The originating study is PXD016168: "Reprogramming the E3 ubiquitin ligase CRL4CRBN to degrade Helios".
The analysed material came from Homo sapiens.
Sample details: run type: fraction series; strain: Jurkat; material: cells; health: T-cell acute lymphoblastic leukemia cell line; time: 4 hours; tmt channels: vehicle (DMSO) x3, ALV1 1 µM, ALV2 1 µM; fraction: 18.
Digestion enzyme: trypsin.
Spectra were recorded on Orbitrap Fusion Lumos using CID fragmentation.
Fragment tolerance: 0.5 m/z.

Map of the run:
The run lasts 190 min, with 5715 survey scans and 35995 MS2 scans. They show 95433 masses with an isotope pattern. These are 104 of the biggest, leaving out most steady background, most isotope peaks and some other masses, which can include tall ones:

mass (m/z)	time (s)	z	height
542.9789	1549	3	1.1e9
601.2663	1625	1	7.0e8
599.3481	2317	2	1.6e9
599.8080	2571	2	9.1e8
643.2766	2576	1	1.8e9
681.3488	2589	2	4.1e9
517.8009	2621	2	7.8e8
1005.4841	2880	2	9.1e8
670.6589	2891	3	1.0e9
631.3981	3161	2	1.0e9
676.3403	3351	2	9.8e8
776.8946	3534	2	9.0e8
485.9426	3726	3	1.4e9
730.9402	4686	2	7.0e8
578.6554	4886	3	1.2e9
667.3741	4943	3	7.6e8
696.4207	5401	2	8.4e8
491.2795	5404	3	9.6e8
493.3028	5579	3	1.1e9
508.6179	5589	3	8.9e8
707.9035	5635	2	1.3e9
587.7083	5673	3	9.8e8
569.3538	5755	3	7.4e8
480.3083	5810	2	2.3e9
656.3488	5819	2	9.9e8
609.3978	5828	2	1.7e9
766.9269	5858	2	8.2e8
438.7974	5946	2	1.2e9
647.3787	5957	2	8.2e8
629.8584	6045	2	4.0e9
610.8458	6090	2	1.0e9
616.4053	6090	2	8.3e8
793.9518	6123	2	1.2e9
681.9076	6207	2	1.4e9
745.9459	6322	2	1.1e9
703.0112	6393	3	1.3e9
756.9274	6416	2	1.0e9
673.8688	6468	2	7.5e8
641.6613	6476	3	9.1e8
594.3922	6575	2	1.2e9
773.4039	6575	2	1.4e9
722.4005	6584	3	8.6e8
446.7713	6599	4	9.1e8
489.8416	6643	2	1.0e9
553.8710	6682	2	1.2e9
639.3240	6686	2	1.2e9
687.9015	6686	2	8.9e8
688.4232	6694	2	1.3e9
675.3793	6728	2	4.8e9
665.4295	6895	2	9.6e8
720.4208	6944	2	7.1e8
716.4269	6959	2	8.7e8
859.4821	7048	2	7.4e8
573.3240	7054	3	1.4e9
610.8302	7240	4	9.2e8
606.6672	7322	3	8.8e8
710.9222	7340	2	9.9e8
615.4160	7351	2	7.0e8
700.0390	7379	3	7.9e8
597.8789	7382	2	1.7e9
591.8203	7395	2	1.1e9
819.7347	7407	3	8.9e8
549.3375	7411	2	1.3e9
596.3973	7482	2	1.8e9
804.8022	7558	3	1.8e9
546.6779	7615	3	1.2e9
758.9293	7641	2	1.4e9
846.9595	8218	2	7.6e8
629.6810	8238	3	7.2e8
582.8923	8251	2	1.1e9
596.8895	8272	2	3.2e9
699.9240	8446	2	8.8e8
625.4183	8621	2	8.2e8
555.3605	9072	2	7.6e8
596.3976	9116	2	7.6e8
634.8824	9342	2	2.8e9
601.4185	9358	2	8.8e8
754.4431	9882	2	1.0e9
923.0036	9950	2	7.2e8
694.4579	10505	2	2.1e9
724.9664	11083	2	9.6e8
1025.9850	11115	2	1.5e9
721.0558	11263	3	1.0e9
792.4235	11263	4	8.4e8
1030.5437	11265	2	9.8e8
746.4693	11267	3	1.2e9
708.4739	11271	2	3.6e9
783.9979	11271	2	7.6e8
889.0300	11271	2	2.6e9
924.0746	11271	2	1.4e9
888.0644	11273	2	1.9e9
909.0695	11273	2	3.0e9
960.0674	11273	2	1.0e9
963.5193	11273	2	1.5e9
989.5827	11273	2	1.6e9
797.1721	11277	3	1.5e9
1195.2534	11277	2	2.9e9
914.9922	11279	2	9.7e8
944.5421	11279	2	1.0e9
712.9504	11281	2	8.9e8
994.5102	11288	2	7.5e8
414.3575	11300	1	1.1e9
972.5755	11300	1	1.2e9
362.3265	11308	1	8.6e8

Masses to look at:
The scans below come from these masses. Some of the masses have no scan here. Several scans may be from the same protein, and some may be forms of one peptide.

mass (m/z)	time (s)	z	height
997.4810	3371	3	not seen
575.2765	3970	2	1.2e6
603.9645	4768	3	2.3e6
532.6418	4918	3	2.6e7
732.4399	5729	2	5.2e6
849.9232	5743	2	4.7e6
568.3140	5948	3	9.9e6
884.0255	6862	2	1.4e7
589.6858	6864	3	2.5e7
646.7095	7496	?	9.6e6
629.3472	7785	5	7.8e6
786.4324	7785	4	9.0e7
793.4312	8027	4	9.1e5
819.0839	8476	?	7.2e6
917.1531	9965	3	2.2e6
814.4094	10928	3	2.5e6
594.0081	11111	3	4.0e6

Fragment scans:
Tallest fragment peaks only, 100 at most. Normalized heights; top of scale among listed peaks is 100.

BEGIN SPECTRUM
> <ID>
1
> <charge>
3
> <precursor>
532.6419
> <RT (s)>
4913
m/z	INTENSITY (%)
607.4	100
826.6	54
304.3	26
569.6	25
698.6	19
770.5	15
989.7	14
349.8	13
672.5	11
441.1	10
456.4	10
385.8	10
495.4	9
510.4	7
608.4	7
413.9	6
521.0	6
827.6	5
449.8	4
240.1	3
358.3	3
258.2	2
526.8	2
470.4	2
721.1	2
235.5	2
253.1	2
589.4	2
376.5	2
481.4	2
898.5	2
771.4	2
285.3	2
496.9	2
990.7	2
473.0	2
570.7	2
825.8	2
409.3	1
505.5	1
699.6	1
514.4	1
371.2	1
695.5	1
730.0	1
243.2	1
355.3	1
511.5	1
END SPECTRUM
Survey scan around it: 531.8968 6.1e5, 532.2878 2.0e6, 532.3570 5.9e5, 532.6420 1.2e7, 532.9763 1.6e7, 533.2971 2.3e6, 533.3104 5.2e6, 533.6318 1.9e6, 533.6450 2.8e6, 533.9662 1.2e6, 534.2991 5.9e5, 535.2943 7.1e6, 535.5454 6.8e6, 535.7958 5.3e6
Suggested sequence: [TMT6plex]-LLLEQYPTRPH
Conf.: confident, 99%
Alternatives: none in contention
Source protein: rRNA N(6)-adenosine-methyltransferase METTL5 (METTL5, Q9NRN9)
Labelled peaks: 607.4 = y5; 826.6 = b5; 304.3 = y5²⁺; 569.6 = b3; 698.6 = b4; 770.5 = y6; 989.7 = b6; 349.8 = b4²⁺; 672.5 = b9²⁺; 441.1 = y7-H2O²⁺ or y7-NH3²⁺; 456.4 = b2; 385.8 = y6²⁺; 495.4 = b6²⁺; 510.4 = y4; 608.4 = y5 isotope; 413.9 = b5²⁺; 827.6 = b5 isotope; 449.8 = y7²⁺; 526.8 = precursor-H2O³⁺; 721.1 = b10²⁺; 253.1 = y2; 898.5 = y7; 771.4 = y6 isotope; 990.7 = b6 isotope; 570.7 = b3 isotope; 699.6 = b4 isotope; 511.5 = y4 isotope

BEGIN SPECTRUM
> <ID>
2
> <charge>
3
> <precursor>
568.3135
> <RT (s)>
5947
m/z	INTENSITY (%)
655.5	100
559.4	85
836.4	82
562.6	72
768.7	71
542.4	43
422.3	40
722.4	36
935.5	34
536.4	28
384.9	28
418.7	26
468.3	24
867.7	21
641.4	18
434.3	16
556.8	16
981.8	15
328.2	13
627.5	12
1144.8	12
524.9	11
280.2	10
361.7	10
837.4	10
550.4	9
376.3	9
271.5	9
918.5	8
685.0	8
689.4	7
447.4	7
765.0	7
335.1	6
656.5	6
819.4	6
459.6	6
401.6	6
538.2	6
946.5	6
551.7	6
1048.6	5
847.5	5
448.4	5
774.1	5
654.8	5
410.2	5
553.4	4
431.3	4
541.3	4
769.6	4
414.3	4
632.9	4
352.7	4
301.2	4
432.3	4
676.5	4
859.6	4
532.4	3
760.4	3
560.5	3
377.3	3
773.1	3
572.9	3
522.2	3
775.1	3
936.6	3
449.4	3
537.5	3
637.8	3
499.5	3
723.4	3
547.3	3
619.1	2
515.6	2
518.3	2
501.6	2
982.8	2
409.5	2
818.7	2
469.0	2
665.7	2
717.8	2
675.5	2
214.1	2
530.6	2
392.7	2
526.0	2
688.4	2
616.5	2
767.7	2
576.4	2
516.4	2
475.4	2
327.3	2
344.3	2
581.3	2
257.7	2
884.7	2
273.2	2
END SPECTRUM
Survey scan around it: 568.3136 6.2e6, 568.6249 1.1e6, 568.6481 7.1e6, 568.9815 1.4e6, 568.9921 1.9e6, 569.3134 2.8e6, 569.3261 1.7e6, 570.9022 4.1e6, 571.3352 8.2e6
Suggested sequence: [TMT6plex]-ALQLLVNYHSC[Carbamidomethyl]R
Conf.: confident, 99%
Alternatives: none in contention
Source protein: Alpha-tocopherol transfer protein-like (TTPAL, Q9BTX7)
Labelled peaks: 655.5 = b4; 559.4 = y4; 836.4 = y6; 562.6 = precursor-H2O³⁺; 768.7 = b5; 542.4 = b3; 422.3 = y3; 722.4 = y5; 935.5 = y7; 384.9 = b5²⁺; 418.7 = y6²⁺; 468.3 = y7²⁺; 867.7 = b6; 641.4 = b9²⁺; 434.3 = b6²⁺; 981.8 = b7; 627.5 = a4; 1144.8 = b8; 524.9 = y8²⁺; 361.7 = y5²⁺; 837.4 = y6 isotope; 685.0 = b10²⁺; 765.0 = b11²⁺; 335.1 = y2; 656.5 = b4 isotope; 1048.6 = y8; 541.3 = y4-H2O; 769.6 = b5 isotope; 414.3 = b2; 301.2 = b1; 560.5 = y4 isotope; 936.6 = y7 isotope; 723.4 = y5 isotope; 982.8 = b7 isotope

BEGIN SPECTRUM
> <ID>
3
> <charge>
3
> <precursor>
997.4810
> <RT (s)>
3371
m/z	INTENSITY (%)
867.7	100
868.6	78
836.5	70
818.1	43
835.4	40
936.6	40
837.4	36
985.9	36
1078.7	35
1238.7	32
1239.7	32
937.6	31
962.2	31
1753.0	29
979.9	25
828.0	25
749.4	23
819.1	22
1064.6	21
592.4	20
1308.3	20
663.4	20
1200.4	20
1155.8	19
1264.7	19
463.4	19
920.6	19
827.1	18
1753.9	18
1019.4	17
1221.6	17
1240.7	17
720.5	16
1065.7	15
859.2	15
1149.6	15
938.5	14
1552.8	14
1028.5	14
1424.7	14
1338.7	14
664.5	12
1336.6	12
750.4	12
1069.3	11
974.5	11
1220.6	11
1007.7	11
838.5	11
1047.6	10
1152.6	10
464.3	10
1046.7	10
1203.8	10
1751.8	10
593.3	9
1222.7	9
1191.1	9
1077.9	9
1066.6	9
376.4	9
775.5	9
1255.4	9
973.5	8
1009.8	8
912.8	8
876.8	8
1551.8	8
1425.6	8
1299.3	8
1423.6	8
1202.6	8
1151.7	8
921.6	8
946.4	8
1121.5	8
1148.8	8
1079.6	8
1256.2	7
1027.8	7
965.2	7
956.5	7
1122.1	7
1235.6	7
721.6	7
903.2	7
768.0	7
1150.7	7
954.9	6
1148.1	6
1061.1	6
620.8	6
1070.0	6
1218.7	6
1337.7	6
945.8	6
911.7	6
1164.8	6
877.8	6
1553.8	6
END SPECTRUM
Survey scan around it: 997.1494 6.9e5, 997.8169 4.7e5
Suggested sequence: [TMT6plex]-ENEFSPTNSTSQTVSSGATN[Deamidated]GAESK[TMT6plex] at M+1
Conf.: probable, 90%
Alternatives: none in contention
Source protein: Adenomatous polyposis coli protein (APC, P25054)
Labelled peaks: 867.7 = b14-H2O²⁺; 836.5 = b5; 818.1 = b13-H2O²⁺; 835.4 = y6; 936.6 = y7; 837.4 = b5 isotope; 1238.7 = y11; 749.4 = b4; 1064.6 = y9; 592.4 = y3; 663.4 = y4; 463.4 = y2; 827.1 = b13²⁺; 1221.6 = y11-NH3; 720.5 = y5; 1065.7 = y9 isotope; 1336.6 = b10; 750.4 = b4 isotope; 1007.7 = y8; 1047.6 = y9-NH3; 1751.8 = b14; 593.3 = y3 isotope; 1222.7 = y11-NH3 isotope; 1077.9 = y20²⁺ or b19²⁺; 376.4 = y1; 876.8 = b14²⁺; 1551.8 = b12; 1423.6 = b11; 1151.7 = y10; 1148.8 = b8; 1235.6 = b9; 721.6 = y5 isotope; 1218.7 = b9-NH3

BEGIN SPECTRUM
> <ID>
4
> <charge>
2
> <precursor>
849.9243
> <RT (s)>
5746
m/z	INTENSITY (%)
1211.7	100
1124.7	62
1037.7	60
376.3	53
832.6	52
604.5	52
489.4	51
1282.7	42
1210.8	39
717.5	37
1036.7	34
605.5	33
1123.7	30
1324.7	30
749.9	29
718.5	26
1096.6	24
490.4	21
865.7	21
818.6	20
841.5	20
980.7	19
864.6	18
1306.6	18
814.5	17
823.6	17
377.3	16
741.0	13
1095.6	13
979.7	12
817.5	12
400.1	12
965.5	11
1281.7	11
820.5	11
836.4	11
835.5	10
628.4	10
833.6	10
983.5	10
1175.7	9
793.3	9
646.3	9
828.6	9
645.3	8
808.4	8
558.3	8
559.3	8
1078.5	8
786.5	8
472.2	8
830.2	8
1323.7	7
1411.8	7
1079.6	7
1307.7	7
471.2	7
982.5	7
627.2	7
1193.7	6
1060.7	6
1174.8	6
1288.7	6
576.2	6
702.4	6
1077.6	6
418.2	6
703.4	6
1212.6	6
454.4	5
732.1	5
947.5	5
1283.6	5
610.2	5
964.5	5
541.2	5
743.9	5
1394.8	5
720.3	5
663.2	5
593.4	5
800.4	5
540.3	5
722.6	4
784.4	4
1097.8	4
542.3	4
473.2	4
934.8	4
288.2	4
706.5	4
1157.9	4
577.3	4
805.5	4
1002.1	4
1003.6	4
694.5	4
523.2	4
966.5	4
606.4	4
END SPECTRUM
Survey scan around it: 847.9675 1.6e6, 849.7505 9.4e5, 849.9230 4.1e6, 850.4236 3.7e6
Suggested sequence: NSSEASSGDFLDLK[TMT6plex]
Conf.: confident, 99%
Alternatives: none in contention
Source protein: Jupiter microtubule associated homolog 1 (JPT1, Q9UK76)
Labelled peaks: 376.3 = y1; 604.5 = y3; 489.4 = y2; 1210.8 = y9; 717.5 = y4; 1036.7 = y7; 1123.7 = y8; 490.4 = y2 isotope; 864.6 = y5; 1306.6 = b13-NH3; 377.3 = y1 isotope; 1095.6 = b11; 979.7 = y6; 817.5 = b9-H2O; 400.1 = b4-H2O; 965.5 = b10-NH3; 1281.7 = y10; 835.5 = b9; 793.3 = y13²⁺; 646.3 = b7-NH3; 645.3 = b7-H2O; 558.3 = b6-H2O; 1078.5 = b11-NH3; 472.2 = b5-NH3; 1323.7 = b13; 1307.7 = b13-NH3 isotope; 471.2 = b5-H2O; 982.5 = b10; 576.2 = b6; 702.4 = b8-H2O; 1077.6 = b11-H2O; 418.2 = b4; 964.5 = b10-H2O; 720.3 = b8; 663.2 = b7; 966.5 = b10-NH3 isotope

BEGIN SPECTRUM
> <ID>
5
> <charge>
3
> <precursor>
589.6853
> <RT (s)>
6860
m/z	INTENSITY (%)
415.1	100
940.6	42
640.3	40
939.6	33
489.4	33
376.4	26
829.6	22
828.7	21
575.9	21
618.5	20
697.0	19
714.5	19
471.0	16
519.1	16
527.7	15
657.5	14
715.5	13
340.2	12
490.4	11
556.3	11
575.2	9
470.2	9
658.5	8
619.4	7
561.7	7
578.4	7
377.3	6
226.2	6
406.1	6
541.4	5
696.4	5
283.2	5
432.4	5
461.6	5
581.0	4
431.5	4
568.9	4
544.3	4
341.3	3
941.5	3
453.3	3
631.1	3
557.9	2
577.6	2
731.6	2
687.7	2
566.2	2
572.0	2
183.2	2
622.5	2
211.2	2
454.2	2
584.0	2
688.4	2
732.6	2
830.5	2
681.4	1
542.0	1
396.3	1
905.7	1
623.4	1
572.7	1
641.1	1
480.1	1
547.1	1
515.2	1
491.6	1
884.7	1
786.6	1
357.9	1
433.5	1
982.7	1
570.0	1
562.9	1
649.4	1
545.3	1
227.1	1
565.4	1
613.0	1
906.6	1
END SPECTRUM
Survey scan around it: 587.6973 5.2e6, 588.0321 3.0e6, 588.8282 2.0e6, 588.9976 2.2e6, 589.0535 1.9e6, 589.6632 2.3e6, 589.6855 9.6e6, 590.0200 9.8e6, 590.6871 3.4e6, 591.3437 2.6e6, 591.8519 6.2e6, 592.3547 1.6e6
Suggested sequence: [TMT6plex]-AQDLGPQPLELK[TMT6plex]
Conf.: confident, 99%
Alternatives: none in contention
Source protein: Cathepsin W (CTSW, P56202)
Labelled peaks: 415.1 = y5²⁺; 640.3 = b10²⁺; 939.6 = b7; 489.4 = y2; 376.4 = y1; 828.7 = y5; 618.5 = y3; 714.5 = b5; 519.1 = b8²⁺; 527.7 = y7²⁺; 657.5 = b4; 490.4 = y2 isotope; 556.3 = y8²⁺; 575.2 = b9²⁺; 658.5 = b4 isotope; 619.4 = y3 isotope; 377.3 = y1 isotope; 544.3 = b3; 731.6 = y4; 545.3 = b3 isotope

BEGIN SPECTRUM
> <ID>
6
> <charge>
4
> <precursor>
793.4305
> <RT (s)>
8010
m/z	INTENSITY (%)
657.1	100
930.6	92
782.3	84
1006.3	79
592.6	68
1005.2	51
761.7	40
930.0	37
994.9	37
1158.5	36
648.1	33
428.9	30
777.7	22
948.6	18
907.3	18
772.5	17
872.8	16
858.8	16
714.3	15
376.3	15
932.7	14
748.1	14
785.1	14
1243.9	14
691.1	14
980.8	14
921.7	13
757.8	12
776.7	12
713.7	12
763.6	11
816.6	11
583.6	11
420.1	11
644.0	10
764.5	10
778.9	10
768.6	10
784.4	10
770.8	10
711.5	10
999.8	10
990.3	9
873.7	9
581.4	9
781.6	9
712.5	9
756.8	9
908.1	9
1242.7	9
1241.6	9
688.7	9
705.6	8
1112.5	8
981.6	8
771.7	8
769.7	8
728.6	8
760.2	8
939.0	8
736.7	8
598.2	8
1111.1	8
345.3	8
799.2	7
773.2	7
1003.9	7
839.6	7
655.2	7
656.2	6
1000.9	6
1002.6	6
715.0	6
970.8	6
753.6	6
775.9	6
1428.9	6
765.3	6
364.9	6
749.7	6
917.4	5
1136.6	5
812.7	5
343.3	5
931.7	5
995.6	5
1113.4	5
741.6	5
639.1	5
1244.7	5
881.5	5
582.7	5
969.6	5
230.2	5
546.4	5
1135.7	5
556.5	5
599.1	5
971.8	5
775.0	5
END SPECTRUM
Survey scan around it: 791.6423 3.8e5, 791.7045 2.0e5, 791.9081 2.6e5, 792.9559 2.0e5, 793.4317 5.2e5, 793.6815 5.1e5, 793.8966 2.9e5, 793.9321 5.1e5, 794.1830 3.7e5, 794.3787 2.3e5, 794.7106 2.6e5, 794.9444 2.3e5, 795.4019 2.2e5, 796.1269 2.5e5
Suggested sequence: [TMT6plex]-VLRPPGGGSNFS[Formyl]LGFDEPTEQPVRK[TMT6plex]
Conf.: probable, 85%
Alternatives: something unlisted [unlikely, 15%]
Source protein: Jupiter microtubule associated homolog 1 (JPT1, Q9UK76)
Labelled peaks: 930.6 = y14²⁺; 592.6 = y8²⁺; 761.7 = b13-H2O²⁺; 930.0 = b16²⁺; 994.9 = b17²⁺; 1158.5 = b20²⁺; 428.9 = y5²⁺; 872.8 = b15²⁺ or y13²⁺; 858.8 = y22³⁺; 714.3 = b12²⁺ or y10²⁺; 376.3 = y1; 932.7 = b24³⁺; 816.6 = y12²⁺; 770.8 = b13²⁺; 711.5 = y4-NH3; 581.4 = b3-NH3; 728.6 = y4; 799.2 = b14²⁺; 1003.9 = y15²⁺; 839.6 = y5-NH3; 364.9 = y4²⁺

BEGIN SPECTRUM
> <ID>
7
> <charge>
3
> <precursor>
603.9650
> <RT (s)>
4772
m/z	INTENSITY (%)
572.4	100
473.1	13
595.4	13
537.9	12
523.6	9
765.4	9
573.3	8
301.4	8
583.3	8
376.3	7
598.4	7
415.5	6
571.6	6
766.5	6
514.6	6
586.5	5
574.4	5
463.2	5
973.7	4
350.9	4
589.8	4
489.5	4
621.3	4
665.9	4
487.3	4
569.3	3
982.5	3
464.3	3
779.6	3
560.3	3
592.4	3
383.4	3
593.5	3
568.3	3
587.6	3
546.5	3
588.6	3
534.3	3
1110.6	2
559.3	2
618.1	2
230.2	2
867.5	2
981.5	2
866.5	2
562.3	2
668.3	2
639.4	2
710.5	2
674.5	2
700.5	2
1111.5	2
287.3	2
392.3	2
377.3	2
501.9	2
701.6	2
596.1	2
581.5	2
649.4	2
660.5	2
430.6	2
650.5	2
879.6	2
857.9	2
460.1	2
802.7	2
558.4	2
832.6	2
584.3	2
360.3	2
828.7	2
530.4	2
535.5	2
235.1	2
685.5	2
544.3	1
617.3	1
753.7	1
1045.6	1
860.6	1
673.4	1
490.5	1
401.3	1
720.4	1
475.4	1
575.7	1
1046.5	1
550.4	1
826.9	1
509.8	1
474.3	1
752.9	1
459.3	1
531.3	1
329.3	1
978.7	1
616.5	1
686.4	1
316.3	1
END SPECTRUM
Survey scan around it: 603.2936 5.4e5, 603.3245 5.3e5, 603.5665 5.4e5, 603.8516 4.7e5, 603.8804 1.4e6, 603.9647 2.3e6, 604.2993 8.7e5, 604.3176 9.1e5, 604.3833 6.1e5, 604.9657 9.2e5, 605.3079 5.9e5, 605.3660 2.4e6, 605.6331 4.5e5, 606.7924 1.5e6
Suggested sequence: [TMT6plex]-SFHVEDTPVC[Carbamidomethyl]FSR
Conf.: confident, 99%
Alternatives: none in contention
Source protein: Adenomatous polyposis coli protein (APC, P25054)
Labelled peaks: 473.1 = b6²⁺; 523.6 = b7²⁺; 765.4 = y6; 583.3 = b3-H2O; 569.3 = y4; 383.4 = y6²⁺; 1110.6 = y9; 981.5 = y8; 866.5 = y7; 668.3 = y5; 1111.5 = y9 isotope; 584.3 = b3-H2O isotope

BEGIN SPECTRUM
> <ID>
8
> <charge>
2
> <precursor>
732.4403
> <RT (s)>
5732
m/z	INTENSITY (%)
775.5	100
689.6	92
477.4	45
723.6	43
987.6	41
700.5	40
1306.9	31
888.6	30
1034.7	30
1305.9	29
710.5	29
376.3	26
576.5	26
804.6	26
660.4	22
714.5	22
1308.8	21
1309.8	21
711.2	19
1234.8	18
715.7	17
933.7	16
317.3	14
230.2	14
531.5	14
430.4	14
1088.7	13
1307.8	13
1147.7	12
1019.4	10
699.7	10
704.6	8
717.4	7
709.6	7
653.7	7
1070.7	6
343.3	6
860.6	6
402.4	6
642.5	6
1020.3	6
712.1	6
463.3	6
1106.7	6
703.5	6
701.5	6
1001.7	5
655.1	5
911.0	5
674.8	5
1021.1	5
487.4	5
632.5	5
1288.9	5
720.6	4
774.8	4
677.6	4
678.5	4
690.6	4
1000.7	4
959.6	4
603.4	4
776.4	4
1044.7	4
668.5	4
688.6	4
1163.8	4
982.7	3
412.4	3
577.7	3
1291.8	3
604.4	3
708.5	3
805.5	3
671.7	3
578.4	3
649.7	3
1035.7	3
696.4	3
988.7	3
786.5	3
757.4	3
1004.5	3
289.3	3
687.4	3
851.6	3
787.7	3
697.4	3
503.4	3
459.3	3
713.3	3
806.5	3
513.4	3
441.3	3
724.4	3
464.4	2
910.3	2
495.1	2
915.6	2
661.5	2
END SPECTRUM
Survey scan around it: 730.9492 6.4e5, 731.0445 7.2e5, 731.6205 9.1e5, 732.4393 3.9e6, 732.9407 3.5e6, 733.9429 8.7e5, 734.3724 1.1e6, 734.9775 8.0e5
Suggested sequence: [TMT6plex]-SLTEDLVTK[TMT6plex]
Conf.: confident, 99%
Alternatives: none in contention
Source protein: Alpha-tocopherol transfer protein-like (TTPAL, Q9BTX7)
Labelled peaks: 775.5 = b5; 689.6 = y4; 477.4 = y2; 723.6 = precursor-H2O²⁺; 987.6 = b7; 888.6 = b6; 1034.7 = y7; 376.3 = y1; 576.5 = y3; 804.6 = y5; 660.4 = b4; 933.7 = y6; 317.3 = b1; 531.5 = b3; 430.4 = b2; 1088.7 = b8; 1147.7 = y8; 1070.7 = b8-H2O; 860.6 = a6; 402.4 = a2; 642.5 = b4-H2O; 632.5 = a4; 690.6 = y4 isotope; 959.6 = a7; 776.4 = b5 isotope; 412.4 = b2-H2O; 805.5 = y5 isotope; 1035.7 = y7 isotope; 988.7 = b7 isotope; 786.5 = y5-H2O; 757.4 = b5-H2O; 289.3 = a1; 503.4 = a3; 513.4 = b3-H2O; 915.6 = y6-H2O; 661.5 = b4 isotope

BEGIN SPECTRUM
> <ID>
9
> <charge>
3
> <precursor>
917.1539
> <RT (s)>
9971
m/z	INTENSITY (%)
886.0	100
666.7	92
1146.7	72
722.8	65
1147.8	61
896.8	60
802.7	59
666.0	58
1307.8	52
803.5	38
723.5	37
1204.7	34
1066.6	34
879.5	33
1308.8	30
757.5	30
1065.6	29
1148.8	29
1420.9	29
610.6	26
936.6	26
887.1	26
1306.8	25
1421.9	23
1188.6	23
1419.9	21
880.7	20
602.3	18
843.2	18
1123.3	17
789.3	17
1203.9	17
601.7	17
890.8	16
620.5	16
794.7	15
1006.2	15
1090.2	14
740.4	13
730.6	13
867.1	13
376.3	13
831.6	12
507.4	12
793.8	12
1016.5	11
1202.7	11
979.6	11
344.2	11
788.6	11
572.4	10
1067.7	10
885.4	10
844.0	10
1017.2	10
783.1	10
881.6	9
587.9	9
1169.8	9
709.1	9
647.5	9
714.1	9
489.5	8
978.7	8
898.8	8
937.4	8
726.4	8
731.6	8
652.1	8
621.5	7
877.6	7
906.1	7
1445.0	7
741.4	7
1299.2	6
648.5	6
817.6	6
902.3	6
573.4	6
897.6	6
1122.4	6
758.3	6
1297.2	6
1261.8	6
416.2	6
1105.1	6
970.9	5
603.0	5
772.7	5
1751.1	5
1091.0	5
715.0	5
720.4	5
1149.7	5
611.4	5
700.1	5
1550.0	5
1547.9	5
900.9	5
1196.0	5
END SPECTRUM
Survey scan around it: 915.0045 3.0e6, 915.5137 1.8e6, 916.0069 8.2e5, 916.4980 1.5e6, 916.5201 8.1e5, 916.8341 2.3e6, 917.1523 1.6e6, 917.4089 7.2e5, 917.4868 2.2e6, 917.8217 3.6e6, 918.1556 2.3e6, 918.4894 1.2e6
Suggested sequence: [TMT6plex]-NPMPAPVEHQIC[Carbamidomethyl]PAVC[Carbamidomethyl]VLMK[TMT6plex]
Conf.: confident, 99%
Alternatives: none in contention
Source protein: Adenomatous polyposis coli protein (APC, P25054)
Labelled peaks: 1146.7 = y8; 722.8 = b11²⁺; 1147.8 = y8 isotope; 802.7 = b12²⁺; 666.0 = b10²⁺; 879.5 = y5; 1065.6 = b8 or b17²⁺; 1306.8 = y9; 1419.9 = y10; 880.7 = y5 isotope; 843.2 = y12²⁺; 1203.9 = y19²⁺; 620.5 = y3; 740.4 = b5; 376.3 = y1; 507.4 = y2; 1202.7 = b9; 344.2 = b1; 572.4 = b3; 978.7 = y6; 898.8 = y13-H2O²⁺; 621.5 = y3 isotope; 877.6 = b14-H2O²⁺; 741.4 = b5 isotope; 1122.4 = b18²⁺; 1547.9 = y11

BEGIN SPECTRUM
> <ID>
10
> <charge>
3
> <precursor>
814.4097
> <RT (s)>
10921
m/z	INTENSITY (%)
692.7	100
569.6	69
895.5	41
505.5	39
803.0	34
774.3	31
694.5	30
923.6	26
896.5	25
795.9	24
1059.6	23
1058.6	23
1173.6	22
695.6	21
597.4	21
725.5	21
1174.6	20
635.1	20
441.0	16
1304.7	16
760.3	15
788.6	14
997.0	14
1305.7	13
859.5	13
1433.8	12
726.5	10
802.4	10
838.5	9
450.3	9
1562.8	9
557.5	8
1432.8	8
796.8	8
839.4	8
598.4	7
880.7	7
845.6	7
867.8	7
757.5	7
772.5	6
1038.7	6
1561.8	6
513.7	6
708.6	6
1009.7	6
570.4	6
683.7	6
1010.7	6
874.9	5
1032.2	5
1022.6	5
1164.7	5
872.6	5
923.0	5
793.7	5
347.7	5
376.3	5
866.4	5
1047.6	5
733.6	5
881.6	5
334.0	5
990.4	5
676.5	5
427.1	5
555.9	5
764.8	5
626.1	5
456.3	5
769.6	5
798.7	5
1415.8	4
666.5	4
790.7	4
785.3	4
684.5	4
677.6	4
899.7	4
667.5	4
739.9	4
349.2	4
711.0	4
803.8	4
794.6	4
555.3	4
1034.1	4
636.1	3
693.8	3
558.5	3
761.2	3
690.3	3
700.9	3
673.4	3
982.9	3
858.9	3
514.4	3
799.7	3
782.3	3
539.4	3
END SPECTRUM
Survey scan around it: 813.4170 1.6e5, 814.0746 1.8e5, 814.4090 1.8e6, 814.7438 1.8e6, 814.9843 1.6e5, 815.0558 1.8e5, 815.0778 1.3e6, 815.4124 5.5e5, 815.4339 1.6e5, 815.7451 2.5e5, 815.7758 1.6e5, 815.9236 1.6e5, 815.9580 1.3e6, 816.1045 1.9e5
Suggested sequence: [TMT6plex]-LLTHWEQMDYGLQFTSSR
Conf.: confident, 99%
Alternatives: none in contention
Source protein: ORM1-like protein 2 (ORMDL2, Q53FV1)
Labelled peaks: 692.7 = b9²⁺; 569.6 = b7²⁺; 895.5 = y8; 505.5 = b6²⁺; 774.3 = b10²⁺; 694.5 = b4; 896.5 = y8 isotope; 1058.6 = y9; 1173.6 = y10; 597.4 = y5; 725.5 = y6; 1174.6 = y10 isotope; 635.1 = b8²⁺; 441.0 = b5²⁺; 1304.7 = y11; 997.0 = b14²⁺; 1305.7 = y11 isotope; 726.5 = y6 isotope; 802.4 = b11²⁺; 838.5 = y7; 450.3 = y4; 557.5 = b3; 1432.8 = y12; 598.4 = y5 isotope; 880.7 = b5; 1561.8 = y13; 1009.7 = b6; 881.6 = b5 isotope; 349.2 = y3; 558.5 = b3 isotope

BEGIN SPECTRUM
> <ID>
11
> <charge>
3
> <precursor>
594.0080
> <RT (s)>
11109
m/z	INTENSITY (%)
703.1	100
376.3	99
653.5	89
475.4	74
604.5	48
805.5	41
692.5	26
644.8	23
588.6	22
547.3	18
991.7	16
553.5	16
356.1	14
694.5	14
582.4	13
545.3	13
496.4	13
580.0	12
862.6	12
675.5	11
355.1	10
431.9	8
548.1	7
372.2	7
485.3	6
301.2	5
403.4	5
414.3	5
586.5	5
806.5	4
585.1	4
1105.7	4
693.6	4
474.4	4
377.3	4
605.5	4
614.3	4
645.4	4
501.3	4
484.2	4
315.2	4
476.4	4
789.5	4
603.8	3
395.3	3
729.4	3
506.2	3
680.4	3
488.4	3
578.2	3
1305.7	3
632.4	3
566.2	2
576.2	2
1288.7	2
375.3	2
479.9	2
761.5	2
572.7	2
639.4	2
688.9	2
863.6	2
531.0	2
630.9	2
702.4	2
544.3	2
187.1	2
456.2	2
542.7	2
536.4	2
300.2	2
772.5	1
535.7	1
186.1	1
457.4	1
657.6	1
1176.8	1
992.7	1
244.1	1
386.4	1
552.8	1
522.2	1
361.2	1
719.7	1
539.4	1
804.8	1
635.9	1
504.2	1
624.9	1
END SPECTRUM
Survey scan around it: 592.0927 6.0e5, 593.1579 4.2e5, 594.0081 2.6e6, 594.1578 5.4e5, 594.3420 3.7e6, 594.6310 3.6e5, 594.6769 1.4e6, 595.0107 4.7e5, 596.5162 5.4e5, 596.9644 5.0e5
Suggested sequence: [TMT6plex]-MLAFLGENAEVK[TMT6plex]
Conf.: confident, 99%
Alternatives: none in contention
Source protein: Endoplasmic reticulum aminopeptidase 2 (ERAP2, Q6P179)
Labelled peaks: 703.1 = b11²⁺; 376.3 = y1; 653.5 = b10²⁺; 475.4 = y2; 604.5 = y3; 805.5 = b5; 692.5 = b4; 991.7 = b7; 553.5 = b8²⁺; 496.4 = b7²⁺; 580.0 = b9-H2O²⁺; 862.6 = b6; 675.5 = y4; 431.9 = b6²⁺; 586.5 = y3-H2O; 806.5 = b5 isotope; 1105.7 = b8; 693.6 = b4 isotope; 474.4 = b2; 377.3 = y1 isotope; 605.5 = y3 isotope; 476.4 = y2 isotope; 789.5 = y5; 395.3 = y5²⁺; 488.4 = y7²⁺; 1305.7 = b10; 863.6 = b6 isotope; 992.7 = b7 isotope

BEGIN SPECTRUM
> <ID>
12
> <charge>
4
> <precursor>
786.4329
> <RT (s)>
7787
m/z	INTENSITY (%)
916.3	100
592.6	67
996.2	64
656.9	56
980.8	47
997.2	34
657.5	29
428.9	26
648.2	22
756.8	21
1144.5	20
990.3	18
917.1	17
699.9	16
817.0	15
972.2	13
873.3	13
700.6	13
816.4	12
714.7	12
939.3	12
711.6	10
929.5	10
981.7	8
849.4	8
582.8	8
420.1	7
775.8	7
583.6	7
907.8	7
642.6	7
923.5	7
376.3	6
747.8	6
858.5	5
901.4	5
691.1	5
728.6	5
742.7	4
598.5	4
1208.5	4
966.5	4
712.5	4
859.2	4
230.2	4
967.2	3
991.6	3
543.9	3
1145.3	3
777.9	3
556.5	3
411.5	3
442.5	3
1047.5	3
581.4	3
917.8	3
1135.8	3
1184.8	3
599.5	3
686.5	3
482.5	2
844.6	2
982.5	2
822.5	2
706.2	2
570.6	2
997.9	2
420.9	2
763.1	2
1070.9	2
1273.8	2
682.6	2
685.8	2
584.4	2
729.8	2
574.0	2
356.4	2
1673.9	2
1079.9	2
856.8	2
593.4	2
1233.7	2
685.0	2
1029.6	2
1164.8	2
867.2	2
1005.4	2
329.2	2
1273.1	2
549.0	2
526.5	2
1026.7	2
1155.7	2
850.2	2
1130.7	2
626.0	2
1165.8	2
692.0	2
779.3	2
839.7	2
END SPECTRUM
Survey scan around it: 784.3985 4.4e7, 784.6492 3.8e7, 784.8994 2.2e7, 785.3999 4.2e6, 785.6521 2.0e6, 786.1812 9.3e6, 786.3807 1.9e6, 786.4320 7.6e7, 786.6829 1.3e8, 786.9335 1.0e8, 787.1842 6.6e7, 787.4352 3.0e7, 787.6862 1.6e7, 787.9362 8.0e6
Against scan 6, the neutral mass is about 27.99 Da lighter. Recurring here: that scan's y1, y4, y5²⁺, y8²⁺ and y12²⁺. Moved by the same mass, divided by the ion's charge: that scan's b13²⁺ to 756.8, b17²⁺ to 980.8, b20²⁺ to 1144.5, y15²⁺ to 990.3.
Suggested sequence: [TMT6plex]-VLRPPGGGSNFSLGFDEPTEQPVRK[TMT6plex]
Conf.: confident, 99%
Alternatives: none in contention
Source protein: Jupiter microtubule associated homolog 1 (JPT1, Q9UK76)
Labelled peaks: 916.3 = b16²⁺ or y14²⁺; 592.6 = y8²⁺; 656.9 = y9²⁺ or b11²⁺; 980.8 = b17²⁺; 428.9 = y5²⁺; 756.8 = b13²⁺; 1144.5 = b20²⁺; 990.3 = y15²⁺; 699.9 = b12²⁺; 873.3 = y13²⁺; 816.4 = y12²⁺; 714.7 = y10²⁺; 939.3 = y24³⁺; 711.6 = y4-NH3; 376.3 = y1; 858.5 = b15²⁺; 728.6 = y4; 598.5 = b3; 712.5 = y4-NH3 isotope; 543.9 = y7²⁺; 442.5 = b2; 581.4 = b3-NH3; 482.5 = b8²⁺; 729.8 = y4 isotope

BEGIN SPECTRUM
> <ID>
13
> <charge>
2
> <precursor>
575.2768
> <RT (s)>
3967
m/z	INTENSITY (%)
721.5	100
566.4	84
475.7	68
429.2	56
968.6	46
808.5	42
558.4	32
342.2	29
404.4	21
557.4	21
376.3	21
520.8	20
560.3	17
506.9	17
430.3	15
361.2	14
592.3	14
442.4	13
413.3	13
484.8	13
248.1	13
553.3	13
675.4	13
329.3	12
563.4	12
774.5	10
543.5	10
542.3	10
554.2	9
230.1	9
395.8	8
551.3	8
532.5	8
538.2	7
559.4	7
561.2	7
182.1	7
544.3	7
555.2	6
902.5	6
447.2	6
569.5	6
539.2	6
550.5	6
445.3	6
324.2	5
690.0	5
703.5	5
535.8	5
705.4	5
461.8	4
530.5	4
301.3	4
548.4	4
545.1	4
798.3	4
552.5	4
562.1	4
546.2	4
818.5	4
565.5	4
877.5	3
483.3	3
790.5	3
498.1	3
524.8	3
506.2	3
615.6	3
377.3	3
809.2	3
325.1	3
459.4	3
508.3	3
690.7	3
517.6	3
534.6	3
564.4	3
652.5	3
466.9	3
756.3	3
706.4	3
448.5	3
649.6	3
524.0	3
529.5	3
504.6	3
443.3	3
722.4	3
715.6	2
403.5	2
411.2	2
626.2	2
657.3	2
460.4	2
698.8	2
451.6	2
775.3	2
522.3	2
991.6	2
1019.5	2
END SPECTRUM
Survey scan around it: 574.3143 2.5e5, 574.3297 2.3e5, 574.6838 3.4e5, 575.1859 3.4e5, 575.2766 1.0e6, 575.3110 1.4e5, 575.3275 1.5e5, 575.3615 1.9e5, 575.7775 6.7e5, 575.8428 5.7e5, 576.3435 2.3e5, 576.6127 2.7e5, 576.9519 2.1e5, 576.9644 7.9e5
Suggested sequence: [TMT6plex]-SQLYSC[Carbamidomethyl]Y
Conf.: probable, 95%
Alternatives: none in contention
Source protein: Alpha-tocopherol transfer protein-like (TTPAL, Q9BTX7)
Labelled peaks: 721.5 = b4; 566.4 = precursor-H2O²⁺; 429.2 = y3; 968.6 = b6; 808.5 = b5; 558.4 = b3; 342.2 = y2; 430.3 = y3 isotope; 592.3 = y4; 559.4 = b3 isotope; 182.1 = y1; 445.3 = b2; 324.2 = y2-H2O; 703.5 = b4-H2O; 705.4 = y5; 530.5 = a3; 790.5 = b5-H2O; 706.4 = y5 isotope; 722.4 = b4 isotope; 411.2 = y3-H2O

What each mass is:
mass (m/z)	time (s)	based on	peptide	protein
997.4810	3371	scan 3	[TMT6plex]-ENEFSPTNSTSQTVSSGATN[Deamidated]GAESK[TMT6plex] at M+1	APC
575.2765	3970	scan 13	[TMT6plex]-SQLYSC[Carbamidomethyl]Y	TTPAL
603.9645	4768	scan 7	[TMT6plex]-SFHVEDTPVC[Carbamidomethyl]FSR	APC
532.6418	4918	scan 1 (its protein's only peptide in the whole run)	[TMT6plex]-LLLEQYPTRPH	METTL5 (rests on one peptide)
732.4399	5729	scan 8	[TMT6plex]-SLTEDLVTK[TMT6plex]	TTPAL
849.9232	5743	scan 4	NSSEASSGDFLDLK[TMT6plex]	JPT1
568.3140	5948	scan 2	[TMT6plex]-ALQLLVNYHSC[Carbamidomethyl]R	TTPAL
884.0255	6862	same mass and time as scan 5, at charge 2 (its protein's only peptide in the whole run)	[TMT6plex]-AQDLGPQPLELK[TMT6plex]	CTSW (rests on one peptide)
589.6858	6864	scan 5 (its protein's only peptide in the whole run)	[TMT6plex]-AQDLGPQPLELK[TMT6plex]	CTSW (rests on one peptide)
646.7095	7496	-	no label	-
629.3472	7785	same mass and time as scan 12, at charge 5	[TMT6plex]-VLRPPGGGSNFSLGFDEPTEQPVRK[TMT6plex]	JPT1
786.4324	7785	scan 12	[TMT6plex]-VLRPPGGGSNFSLGFDEPTEQPVRK[TMT6plex]	JPT1
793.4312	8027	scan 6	[TMT6plex]-VLRPPGGGSNFS[Formyl]LGFDEPTEQPVRK[TMT6plex]	JPT1
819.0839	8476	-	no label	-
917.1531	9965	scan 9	[TMT6plex]-NPMPAPVEHQIC[Carbamidomethyl]PAVC[Carbamidomethyl]VLMK[TMT6plex]	APC
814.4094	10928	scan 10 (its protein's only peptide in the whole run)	[TMT6plex]-LLTHWEQMDYGLQFTSSR	ORMDL2 (rests on one peptide)
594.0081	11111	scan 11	[TMT6plex]-MLAFLGENAEVK[TMT6plex]	ERAP2

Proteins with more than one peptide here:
- Scans 2, 8 and 13: 3 peptides of Alpha-tocopherol transfer protein-like (TTPAL, Q9BTX7). These scans cover residues 34-42, 95-106 and 336-342 of its 342 residues.
- Scans 3, 7 and 9: 3 peptides of Adenomatous polyposis coli protein (APC, P25054). These scans cover residues 436-455, 2011-2023 and 2617-2641 of its 2843 residues.
- Scans 4, 6 and 12: 2 peptides of Jupiter microtubule associated homolog 1 (JPT1, Q9UK76). These scans cover residues 20-44 and 86-99 of its 154 residues.